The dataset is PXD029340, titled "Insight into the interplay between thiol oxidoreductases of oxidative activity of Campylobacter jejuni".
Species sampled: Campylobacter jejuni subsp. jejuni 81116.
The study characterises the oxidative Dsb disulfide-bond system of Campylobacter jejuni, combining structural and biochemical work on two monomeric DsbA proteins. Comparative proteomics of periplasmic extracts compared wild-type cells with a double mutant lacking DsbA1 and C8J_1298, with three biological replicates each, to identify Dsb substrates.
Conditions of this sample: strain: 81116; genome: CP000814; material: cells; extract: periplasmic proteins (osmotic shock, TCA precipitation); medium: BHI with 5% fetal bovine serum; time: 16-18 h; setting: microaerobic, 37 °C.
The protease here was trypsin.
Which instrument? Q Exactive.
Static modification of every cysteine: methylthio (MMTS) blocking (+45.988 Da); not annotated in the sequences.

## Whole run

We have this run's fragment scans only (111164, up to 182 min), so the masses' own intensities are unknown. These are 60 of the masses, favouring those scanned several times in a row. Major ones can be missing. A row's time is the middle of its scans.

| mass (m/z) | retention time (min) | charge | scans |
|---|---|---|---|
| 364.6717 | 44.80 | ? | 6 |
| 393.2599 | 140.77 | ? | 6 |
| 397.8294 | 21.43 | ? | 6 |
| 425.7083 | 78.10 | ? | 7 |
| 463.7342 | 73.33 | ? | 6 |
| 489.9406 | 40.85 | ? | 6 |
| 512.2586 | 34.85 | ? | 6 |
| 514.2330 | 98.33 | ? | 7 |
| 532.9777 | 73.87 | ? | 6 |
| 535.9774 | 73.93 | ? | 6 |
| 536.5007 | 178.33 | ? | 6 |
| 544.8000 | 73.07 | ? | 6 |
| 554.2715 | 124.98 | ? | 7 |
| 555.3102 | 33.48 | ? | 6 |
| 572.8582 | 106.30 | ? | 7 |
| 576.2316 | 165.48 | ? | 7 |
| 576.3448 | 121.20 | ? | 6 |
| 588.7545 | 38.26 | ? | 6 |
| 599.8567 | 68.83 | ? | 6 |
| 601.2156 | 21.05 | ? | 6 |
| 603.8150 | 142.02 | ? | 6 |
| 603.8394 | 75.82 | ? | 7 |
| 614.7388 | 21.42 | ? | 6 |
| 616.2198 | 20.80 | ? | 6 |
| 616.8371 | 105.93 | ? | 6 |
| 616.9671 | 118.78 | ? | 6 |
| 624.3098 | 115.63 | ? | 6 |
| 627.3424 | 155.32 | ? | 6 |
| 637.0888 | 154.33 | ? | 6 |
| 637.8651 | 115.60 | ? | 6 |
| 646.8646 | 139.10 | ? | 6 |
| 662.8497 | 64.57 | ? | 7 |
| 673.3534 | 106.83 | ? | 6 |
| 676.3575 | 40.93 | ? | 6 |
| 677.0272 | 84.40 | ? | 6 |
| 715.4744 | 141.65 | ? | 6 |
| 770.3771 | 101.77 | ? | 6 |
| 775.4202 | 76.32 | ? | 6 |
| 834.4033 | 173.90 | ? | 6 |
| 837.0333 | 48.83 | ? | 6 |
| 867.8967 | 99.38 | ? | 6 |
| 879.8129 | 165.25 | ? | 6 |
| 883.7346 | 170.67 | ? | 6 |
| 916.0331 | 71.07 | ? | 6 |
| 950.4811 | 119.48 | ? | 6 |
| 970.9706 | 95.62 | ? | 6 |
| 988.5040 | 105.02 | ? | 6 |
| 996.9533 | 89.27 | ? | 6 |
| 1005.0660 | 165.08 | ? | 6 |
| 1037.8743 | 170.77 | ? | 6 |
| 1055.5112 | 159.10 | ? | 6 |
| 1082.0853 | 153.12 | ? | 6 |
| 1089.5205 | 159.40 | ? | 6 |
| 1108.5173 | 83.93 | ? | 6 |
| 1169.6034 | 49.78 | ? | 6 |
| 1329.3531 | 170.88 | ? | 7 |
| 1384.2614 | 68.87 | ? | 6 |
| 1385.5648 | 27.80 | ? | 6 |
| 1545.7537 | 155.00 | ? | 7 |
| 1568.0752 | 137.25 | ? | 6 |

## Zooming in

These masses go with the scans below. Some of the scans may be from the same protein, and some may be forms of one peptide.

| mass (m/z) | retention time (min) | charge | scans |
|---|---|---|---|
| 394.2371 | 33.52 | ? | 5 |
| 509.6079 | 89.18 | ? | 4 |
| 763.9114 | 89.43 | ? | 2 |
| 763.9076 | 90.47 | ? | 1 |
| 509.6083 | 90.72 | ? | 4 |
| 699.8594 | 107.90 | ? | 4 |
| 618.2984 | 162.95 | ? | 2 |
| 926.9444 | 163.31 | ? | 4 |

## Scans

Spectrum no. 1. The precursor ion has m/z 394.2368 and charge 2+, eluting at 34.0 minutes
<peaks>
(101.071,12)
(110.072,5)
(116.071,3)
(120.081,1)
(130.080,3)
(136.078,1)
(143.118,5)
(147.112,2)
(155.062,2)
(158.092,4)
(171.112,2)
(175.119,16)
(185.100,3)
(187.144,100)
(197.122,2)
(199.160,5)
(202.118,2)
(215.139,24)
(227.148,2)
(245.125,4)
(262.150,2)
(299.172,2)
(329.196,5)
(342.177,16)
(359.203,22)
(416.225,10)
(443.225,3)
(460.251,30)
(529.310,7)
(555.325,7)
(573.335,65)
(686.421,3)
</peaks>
Peak identities:
- y1-NH3, 158.092
- y1, 175.119
- a2, 187.144
- b2, 215.139
- y2-NH3, 245.125
- y2, 262.150
- y3-NH3, 342.177
- y3, 359.203
- y4-NH3, 443.225
- y4, 460.251
- y5-H2O, 555.325
- y5, 573.335
- y6, 686.421
Suggested sequence: TLITPSR
Estimated confidence: firm
From: Cytochrome-c peroxidase (F0J77_06135, A0A5Y9EXZ0)

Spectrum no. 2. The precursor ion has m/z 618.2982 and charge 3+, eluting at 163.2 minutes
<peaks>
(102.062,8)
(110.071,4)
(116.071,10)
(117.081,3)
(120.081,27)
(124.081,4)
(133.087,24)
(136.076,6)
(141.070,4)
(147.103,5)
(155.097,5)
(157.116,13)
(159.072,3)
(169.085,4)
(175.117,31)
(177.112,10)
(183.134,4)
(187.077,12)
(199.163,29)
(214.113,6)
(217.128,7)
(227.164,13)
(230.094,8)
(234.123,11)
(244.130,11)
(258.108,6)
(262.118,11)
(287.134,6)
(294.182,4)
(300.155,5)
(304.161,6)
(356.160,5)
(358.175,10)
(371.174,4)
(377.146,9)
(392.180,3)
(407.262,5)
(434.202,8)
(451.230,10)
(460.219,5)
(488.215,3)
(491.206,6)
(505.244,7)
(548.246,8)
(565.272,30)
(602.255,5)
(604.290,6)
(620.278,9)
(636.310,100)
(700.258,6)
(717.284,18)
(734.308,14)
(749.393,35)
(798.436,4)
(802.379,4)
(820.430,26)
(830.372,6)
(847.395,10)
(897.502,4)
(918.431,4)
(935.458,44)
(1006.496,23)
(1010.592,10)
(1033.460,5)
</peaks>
Peak identities:
- immonium F, 120.081
- y1, 175.117
- NF-CO internal, 234.123
- b3, 244.130
- ADA internal, 258.108
- NF internal, 262.118
- y2-NH3, 287.134
- IAD internal, 300.155
- y2, 304.161
- b4, 358.175
- NFD internal, 377.146
- y3-NH3, 434.202
- y3, 451.230
- b5-NH3, 488.215
- b5, 505.244
- y4-NH3, 548.246
- y4, 565.272
- b6-H2O, 602.255
- y5, 636.310
- b7-NH3, 717.284
- b7, 734.308
- y6, 749.393
- y7, 820.430
- b8-NH3, 830.372
- b8, 847.395
- b9, 918.431
- y8, 935.458
- y9, 1006.496
- b10, 1033.460
Suggested sequence: SGVNFDNIADAIANFER
Estimated confidence: firm
From: Cytochrome-c peroxidase (F0J77_06135, A0A5Y9EXZ0)

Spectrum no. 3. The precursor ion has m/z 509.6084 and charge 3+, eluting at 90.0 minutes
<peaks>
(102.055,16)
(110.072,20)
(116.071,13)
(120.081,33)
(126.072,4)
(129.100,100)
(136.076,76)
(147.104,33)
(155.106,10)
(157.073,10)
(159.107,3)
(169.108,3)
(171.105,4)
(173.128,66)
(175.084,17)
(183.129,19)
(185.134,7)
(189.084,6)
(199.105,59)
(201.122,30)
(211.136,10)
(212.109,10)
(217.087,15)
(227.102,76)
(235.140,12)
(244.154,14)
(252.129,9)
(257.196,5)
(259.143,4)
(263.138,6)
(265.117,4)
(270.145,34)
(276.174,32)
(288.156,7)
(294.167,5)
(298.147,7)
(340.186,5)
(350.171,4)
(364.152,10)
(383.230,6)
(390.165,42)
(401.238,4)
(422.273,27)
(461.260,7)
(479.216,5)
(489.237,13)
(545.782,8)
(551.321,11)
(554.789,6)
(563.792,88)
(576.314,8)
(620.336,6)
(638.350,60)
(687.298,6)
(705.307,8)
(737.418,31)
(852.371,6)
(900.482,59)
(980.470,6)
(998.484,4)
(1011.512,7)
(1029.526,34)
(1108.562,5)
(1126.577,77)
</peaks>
Peak identities:
- immonium E, 102.055
- immonium F, 120.081
- y1-H2O, 129.100
- immonium Y, 136.076
- a2, 173.128
- b2, 201.122
- PE internal, 227.102
- y2-H2O, 257.196
- YV internal, 263.138
- b3-H2O, 270.145
- b3, 288.156
- LPE internal, 340.186
- YVS internal, 350.171
- SEF internal, 364.152
- b4-H2O, 383.230
- PEY internal, 390.165
- b4, 401.238
- y3, 422.273
- EYVS internal, 479.216
- PEYV internal, 489.237
- y4, 551.321
- y9-H2O^2, 554.789
- y9^2, 563.792
- y10^2, 620.336
- y5, 638.350
- PEYVSE internal, 705.307
- y6, 737.418
- y7, 900.482
- y8-H2O, 1011.512
- y8, 1029.526
- y9-H2O, 1108.562
- y9, 1126.577
Suggested sequence: ISSLPEYVSEFKK
Estimated confidence: firm
From: Cytochrome-c peroxidase (F0J77_06135, A0A5Y9EXZ0)

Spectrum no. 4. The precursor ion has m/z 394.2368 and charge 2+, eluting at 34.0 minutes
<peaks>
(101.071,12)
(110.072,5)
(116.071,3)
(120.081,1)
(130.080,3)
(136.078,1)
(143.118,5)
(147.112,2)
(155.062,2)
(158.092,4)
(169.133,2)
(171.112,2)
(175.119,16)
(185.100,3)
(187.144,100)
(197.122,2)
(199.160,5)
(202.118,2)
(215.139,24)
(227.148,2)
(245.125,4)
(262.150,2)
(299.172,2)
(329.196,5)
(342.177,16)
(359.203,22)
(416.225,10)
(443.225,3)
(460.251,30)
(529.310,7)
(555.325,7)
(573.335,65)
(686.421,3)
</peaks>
The same precursor as scan 1 and at about the same time. Shared peaks include that scan's b2, y1, y2, y3, y4, y5 and y6.
Peak identities:
- y1-NH3, 158.092
- y1, 175.119
- a2, 187.144
- b2, 215.139
- y2-NH3, 245.125
- y2, 262.150
- y3-NH3, 342.177
- y3, 359.203
- y4-NH3, 443.225
- y4, 460.251
- y5-H2O, 555.325
- y5, 573.335
- y6, 686.421
Suggested sequence: TLITPSR
Estimated confidence: firm
From: Cytochrome-c peroxidase (F0J77_06135, A0A5Y9EXZ0)

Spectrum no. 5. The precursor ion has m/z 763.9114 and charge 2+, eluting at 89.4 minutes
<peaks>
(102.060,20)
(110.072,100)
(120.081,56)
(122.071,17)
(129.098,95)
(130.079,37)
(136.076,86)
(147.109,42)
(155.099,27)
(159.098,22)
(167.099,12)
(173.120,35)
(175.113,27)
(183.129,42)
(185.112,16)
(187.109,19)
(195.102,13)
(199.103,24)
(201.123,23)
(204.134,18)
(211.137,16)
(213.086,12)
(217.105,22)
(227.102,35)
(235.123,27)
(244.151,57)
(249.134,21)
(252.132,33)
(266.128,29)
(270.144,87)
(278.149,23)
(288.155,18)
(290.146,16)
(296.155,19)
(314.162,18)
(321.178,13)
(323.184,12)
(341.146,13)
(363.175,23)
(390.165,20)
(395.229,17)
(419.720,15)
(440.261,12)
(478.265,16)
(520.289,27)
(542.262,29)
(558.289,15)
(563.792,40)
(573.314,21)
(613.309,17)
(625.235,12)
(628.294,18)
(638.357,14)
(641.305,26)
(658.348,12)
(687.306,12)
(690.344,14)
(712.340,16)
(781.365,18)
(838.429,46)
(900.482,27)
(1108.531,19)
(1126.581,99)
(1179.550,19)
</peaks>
Same neutral mass as scan 3, in a different charge state. The peaks in common include that scan's b2, b3, y5, y7, y9 and y9^2.
Peak identities:
- immonium F, 120.081
- immonium Y, 136.076
- b2, 201.123
- b3-H2O, 270.144
- b3, 288.155
- PEY internal, 390.165
- y9^2, 563.792
- y5, 638.357
- y7, 900.482
- y9, 1126.581
Suggested sequence: ISSLPEYVSEFKK
Estimated confidence: good
From: Cytochrome-c peroxidase (F0J77_06135, A0A5Y9EXZ0)

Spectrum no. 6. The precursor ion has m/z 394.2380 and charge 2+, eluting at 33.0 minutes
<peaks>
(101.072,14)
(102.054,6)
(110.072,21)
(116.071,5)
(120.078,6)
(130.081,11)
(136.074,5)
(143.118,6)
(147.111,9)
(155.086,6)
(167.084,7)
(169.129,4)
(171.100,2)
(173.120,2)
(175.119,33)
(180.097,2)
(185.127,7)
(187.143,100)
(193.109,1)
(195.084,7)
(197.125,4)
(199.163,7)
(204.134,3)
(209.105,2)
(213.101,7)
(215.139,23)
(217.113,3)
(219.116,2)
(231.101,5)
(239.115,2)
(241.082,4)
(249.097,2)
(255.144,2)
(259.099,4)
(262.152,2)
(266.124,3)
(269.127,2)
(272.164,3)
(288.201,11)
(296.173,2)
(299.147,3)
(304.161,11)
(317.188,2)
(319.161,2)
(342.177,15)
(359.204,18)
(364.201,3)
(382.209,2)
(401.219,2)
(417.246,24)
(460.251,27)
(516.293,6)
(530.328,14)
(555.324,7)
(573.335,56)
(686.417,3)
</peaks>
The same precursor as scan 1. Shared peaks include that scan's b2, y1, y2, y3, y4, y5 and y6.
Peak identities:
- y1, 175.119
- a2, 187.143
- b2-H2O, 197.125
- b2, 215.139
- y2, 262.152
- y3-NH3, 342.177
- y3, 359.204
- y4, 460.251
- y5-H2O, 555.324
- y5, 573.335
- y6, 686.417
Suggested sequence: TLITPSR
Estimated confidence: firm
From: Cytochrome-c peroxidase (F0J77_06135, A0A5Y9EXZ0)

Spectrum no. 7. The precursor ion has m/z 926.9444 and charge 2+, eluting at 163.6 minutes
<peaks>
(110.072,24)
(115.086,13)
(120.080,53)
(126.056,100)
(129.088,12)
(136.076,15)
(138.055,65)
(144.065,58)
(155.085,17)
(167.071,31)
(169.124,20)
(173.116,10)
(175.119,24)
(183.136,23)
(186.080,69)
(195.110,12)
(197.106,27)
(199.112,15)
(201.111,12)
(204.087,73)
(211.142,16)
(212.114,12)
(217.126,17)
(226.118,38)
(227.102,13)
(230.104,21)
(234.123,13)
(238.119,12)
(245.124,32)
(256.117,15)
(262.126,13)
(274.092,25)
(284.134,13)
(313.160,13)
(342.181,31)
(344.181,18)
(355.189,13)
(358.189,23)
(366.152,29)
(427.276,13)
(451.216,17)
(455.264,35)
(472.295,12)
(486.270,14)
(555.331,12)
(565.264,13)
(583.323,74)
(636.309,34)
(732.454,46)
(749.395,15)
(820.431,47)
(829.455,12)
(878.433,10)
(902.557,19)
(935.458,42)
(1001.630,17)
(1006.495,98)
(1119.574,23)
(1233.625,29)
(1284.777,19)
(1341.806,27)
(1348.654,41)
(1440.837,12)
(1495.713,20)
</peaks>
The same neutral mass as scan 2, in a different charge state and at about the same time. Recurring here: that scan's y1, y4, y5, y6, y7, y8 and y9.
Peak identities:
- immonium F, 120.080
- y1, 175.119
- b3-H2O, 226.118
- y4, 565.264
- y5, 636.309
- y6, 749.395
- y7, 820.431
- y8, 935.458
- y9, 1006.495
- y10, 1119.574
- y11, 1233.625
- y12, 1348.654
- y13, 1495.713
Suggested sequence: SGVNFDNIADAIANFER
Estimated confidence: firm
From: Cytochrome-c peroxidase (F0J77_06135, A0A5Y9EXZ0)

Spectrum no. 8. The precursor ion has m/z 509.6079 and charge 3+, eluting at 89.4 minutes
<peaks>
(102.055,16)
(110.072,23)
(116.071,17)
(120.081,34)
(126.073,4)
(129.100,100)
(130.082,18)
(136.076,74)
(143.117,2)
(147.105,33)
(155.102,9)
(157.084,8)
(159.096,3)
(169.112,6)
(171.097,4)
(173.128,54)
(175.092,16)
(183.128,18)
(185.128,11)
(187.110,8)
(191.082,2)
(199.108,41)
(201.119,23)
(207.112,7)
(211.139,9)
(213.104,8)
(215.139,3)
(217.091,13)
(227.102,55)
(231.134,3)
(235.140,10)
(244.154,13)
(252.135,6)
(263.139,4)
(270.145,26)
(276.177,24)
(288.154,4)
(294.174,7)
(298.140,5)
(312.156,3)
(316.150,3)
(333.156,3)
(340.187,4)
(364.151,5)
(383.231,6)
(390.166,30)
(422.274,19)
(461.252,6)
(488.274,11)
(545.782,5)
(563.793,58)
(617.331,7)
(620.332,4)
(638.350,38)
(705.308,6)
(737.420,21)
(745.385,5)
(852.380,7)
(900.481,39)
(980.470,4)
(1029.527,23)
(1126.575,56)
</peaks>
The same precursor as scan 3. Recurring here: scan 3's y3, y5, y6, y7, y8, y9, y9^2 and y10^2.
Peak identities:
- immonium E, 102.055
- immonium F, 120.081
- y1-H2O, 129.100
- immonium Y, 136.076
- a2, 173.128
- PE-CO internal, 199.108
- PE internal, 227.102
- YV internal, 263.139
- b3-H2O, 270.145
- b3, 288.154
- VSE-H2O internal, 298.140
- VSE internal, 316.150
- LPE internal, 340.187
- SEF internal, 364.151
- b4-H2O, 383.231
- PEY internal, 390.166
- y3, 422.274
- y9^2, 563.793
- y10^2, 620.332
- y5, 638.350
- PEYVSE internal, 705.308
- y6, 737.420
- y7, 900.481
- y8, 1029.527
- y9, 1126.575
Suggested sequence: ISSLPEYVSEFKK
Estimated confidence: firm
From: Cytochrome-c peroxidase (F0J77_06135, A0A5Y9EXZ0)

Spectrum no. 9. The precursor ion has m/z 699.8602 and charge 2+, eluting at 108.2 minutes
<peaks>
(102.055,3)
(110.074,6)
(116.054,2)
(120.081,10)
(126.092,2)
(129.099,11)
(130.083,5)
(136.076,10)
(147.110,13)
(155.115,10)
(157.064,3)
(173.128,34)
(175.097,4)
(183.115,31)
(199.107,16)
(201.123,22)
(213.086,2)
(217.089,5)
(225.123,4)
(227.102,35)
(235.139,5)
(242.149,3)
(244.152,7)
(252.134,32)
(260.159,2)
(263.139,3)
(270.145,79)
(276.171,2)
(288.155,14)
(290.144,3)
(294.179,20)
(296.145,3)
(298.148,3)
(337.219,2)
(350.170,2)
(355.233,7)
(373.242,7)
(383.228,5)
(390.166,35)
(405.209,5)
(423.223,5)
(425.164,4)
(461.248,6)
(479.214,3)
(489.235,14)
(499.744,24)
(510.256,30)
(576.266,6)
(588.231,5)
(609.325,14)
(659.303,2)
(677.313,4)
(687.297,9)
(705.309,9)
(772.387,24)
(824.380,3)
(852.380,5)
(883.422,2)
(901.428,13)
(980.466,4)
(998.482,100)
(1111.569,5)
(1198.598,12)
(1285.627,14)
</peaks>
Relative to scan 8, the neutral mass is about 128.10 Da lighter. Recurring here: scan 8's b3. Moved by the same mass: that scan's y3 to 294.179 (y2 here), y5 to 510.256 (y4 here), y6 to 609.325 (y5 here), y7 to 772.387 (y6 here), y8 to 901.428 (y7 here).
Peak identities:
- immonium E, 102.055
- immonium F, 120.081
- immonium Y, 136.076
- a2, 173.128
- b2-H2O, 183.115
- PE-CO internal, 199.107
- b2, 201.123
- PE internal, 227.102
- a3, 260.159
- YV internal, 263.139
- b3-H2O, 270.145
- y2-H2O, 276.171
- b3, 288.155
- y2, 294.179
- YVS internal, 350.170
- b4-H2O, 383.228
- PEY internal, 390.166
- y3-H2O, 405.209
- y3, 423.223
- EYVS internal, 479.214
- PEYV internal, 489.235
- y8^2, 499.744
- y4, 510.256
- PEYVS internal, 576.266
- y5, 609.325
- PEYVSE internal, 705.309
- y6, 772.387
- y7-H2O, 883.422
- y7, 901.428
- y8-H2O, 980.466
- y8, 998.482
- y9, 1111.569
- y10, 1198.598
- y11, 1285.627
Suggested sequence: ISSLPEYVSEFK
Estimated confidence: firm
From: Cytochrome-c peroxidase (F0J77_06135, A0A5Y9EXZ0)

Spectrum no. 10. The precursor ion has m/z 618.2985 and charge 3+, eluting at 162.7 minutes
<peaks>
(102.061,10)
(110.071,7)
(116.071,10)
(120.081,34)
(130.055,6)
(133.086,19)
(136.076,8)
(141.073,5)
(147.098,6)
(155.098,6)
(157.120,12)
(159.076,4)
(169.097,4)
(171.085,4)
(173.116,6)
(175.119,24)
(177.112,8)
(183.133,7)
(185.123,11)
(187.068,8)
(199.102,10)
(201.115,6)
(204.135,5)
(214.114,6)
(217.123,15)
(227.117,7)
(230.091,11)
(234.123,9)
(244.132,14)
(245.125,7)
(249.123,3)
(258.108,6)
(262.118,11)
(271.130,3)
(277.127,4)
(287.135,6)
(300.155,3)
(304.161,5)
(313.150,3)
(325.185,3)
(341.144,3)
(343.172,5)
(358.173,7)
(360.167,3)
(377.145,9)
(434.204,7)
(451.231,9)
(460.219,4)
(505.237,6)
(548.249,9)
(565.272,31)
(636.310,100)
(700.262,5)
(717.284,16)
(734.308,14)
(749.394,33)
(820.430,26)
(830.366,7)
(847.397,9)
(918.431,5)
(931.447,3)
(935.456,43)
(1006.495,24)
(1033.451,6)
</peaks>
The same neutral mass as scan 7, at another charge. Recurring here: scan 7's y1, y4, y5, y6, y7, y8 and y9.
Peak identities:
- immonium F, 120.081
- y1, 175.119
- NF-CO internal, 234.123
- b3, 244.132
- ADA internal, 258.108
- NF internal, 262.118
- y2-NH3, 287.135
- IAD internal, 300.155
- y2, 304.161
- b4-NH3, 341.144
- b4, 358.173
- NFD internal, 377.145
- y3-NH3, 434.204
- y3, 451.231
- b5, 505.237
- y4-NH3, 548.249
- y4, 565.272
- y5, 636.310
- b7-NH3, 717.284
- b7, 734.308
- y6, 749.394
- y7, 820.430
- b8-NH3, 830.366
- b8, 847.397
- b9, 918.431
- y8, 935.456
- y9, 1006.495
- b10, 1033.451
Suggested sequence: SGVNFDNIADAIANFER
Estimated confidence: firm
From: Cytochrome-c peroxidase (F0J77_06135, A0A5Y9EXZ0)

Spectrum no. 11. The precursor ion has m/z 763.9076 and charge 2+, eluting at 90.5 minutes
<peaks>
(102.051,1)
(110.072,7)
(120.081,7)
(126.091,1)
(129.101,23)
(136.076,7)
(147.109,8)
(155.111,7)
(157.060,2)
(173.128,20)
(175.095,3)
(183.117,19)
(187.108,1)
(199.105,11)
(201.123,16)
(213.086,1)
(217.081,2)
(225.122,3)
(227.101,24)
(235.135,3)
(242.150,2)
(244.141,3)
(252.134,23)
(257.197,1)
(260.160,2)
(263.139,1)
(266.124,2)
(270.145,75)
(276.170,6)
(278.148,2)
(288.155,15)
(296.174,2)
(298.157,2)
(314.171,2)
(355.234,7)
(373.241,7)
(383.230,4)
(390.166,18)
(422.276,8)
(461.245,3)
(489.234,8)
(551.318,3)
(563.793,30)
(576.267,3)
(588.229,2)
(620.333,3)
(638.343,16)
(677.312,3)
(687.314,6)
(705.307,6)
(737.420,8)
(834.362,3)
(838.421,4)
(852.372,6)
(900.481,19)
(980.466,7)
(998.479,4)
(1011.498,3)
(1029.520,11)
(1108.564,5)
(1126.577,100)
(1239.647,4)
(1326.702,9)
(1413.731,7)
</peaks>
Same neutral mass as scan 8, at another charge. The peaks in common include that scan's y3, y5, y6, y7, y8, y9, y9^2 and y10^2.
Peak identities:
- immonium F, 120.081
- y1-H2O, 129.101
- immonium Y, 136.076
- a2, 173.128
- VS internal, 187.108
- b2, 201.123
- SE internal, 217.081
- PE internal, 227.101
- y2-H2O, 257.197
- a3, 260.160
- YV internal, 263.139
- b3-H2O, 270.145
- FK internal, 276.170
- b3, 288.155
- b4-H2O, 383.230
- PEY internal, 390.166
- y3, 422.276
- PEYV internal, 489.234
- y4, 551.318
- y9^2, 563.793
- PEYVS internal, 576.267
- y10^2, 620.333
- y5, 638.343
- PEYVSE internal, 705.307
- y6, 737.420
- y7, 900.481
- y8, 1029.520
- y9-H2O, 1108.564
- y9, 1126.577
- y10, 1239.647
- y11, 1326.702
- y12, 1413.731
Suggested sequence: ISSLPEYVSEFKK
Estimated confidence: firm
From: Cytochrome-c peroxidase (F0J77_06135, A0A5Y9EXZ0)

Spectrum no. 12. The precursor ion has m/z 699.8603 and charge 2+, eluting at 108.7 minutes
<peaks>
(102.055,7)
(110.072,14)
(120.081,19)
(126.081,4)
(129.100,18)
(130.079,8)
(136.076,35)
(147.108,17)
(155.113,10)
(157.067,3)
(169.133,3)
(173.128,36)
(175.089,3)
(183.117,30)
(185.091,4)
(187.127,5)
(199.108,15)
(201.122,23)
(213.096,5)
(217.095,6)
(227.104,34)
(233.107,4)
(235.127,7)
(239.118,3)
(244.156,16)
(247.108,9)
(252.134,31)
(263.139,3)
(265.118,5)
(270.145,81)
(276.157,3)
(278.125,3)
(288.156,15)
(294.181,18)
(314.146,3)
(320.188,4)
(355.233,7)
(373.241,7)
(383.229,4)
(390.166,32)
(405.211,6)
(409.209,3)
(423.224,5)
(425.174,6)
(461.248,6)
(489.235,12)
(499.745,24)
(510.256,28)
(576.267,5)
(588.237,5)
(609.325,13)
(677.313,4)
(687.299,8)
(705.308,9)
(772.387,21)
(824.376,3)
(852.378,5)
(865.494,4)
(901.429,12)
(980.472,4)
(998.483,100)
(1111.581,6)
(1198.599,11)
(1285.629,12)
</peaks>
Same precursor as scan 9. Shared peaks include scan 9's y4, y5, y6, y7, y8, y8^2, y10 and y11.
Peak identities:
- immonium E, 102.055
- immonium F, 120.081
- immonium Y, 136.076
- a2, 173.128
- PE-CO internal, 199.108
- b2, 201.122
- PE internal, 227.104
- YV internal, 263.139
- b3-H2O, 270.145
- b3, 288.156
- y2, 294.181
- b4-H2O, 383.229
- PEY internal, 390.166
- y3-H2O, 405.211
- y3, 423.224
- PEYV internal, 489.235
- y8^2, 499.745
- y4, 510.256
- PEYVS internal, 576.267
- y5, 609.325
- PEYVSE internal, 705.308
- y6, 772.387
- y7, 901.429
- y8-H2O, 980.472
- y8, 998.483
- y10, 1198.599
- y11, 1285.629
Suggested sequence: ISSLPEYVSEFK
Estimated confidence: firm
From: Cytochrome-c peroxidase (F0J77_06135, A0A5Y9EXZ0)

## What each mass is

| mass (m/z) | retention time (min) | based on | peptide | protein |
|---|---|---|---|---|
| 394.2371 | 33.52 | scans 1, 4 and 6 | TLITPSR | Cytochrome-c peroxidase (A0A5Y9EXZ0) |
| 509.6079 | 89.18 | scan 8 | ISSLPEYVSEFKK | Cytochrome-c peroxidase (A0A5Y9EXZ0) |
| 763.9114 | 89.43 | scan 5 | ISSLPEYVSEFKK | Cytochrome-c peroxidase (A0A5Y9EXZ0) |
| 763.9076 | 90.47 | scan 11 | ISSLPEYVSEFKK | Cytochrome-c peroxidase (A0A5Y9EXZ0) |
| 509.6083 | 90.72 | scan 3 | ISSLPEYVSEFKK | Cytochrome-c peroxidase (A0A5Y9EXZ0) |
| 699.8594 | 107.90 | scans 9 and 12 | ISSLPEYVSEFK | Cytochrome-c peroxidase (A0A5Y9EXZ0) |
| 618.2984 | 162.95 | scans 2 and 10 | SGVNFDNIADAIANFER | Cytochrome-c peroxidase (A0A5Y9EXZ0) |
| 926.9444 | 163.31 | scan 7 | SGVNFDNIADAIANFER | Cytochrome-c peroxidase (A0A5Y9EXZ0) |

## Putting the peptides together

- Scans 1, 2, 3, 4, 5, 6, 7, 8, 9, 10, 11 and 12: 4 peptides of Cytochrome-c peroxidase (F0J77_06135, A0A5Y9EXZ0). These scans cover residues 157-169 and 174-197 of its 341 residues.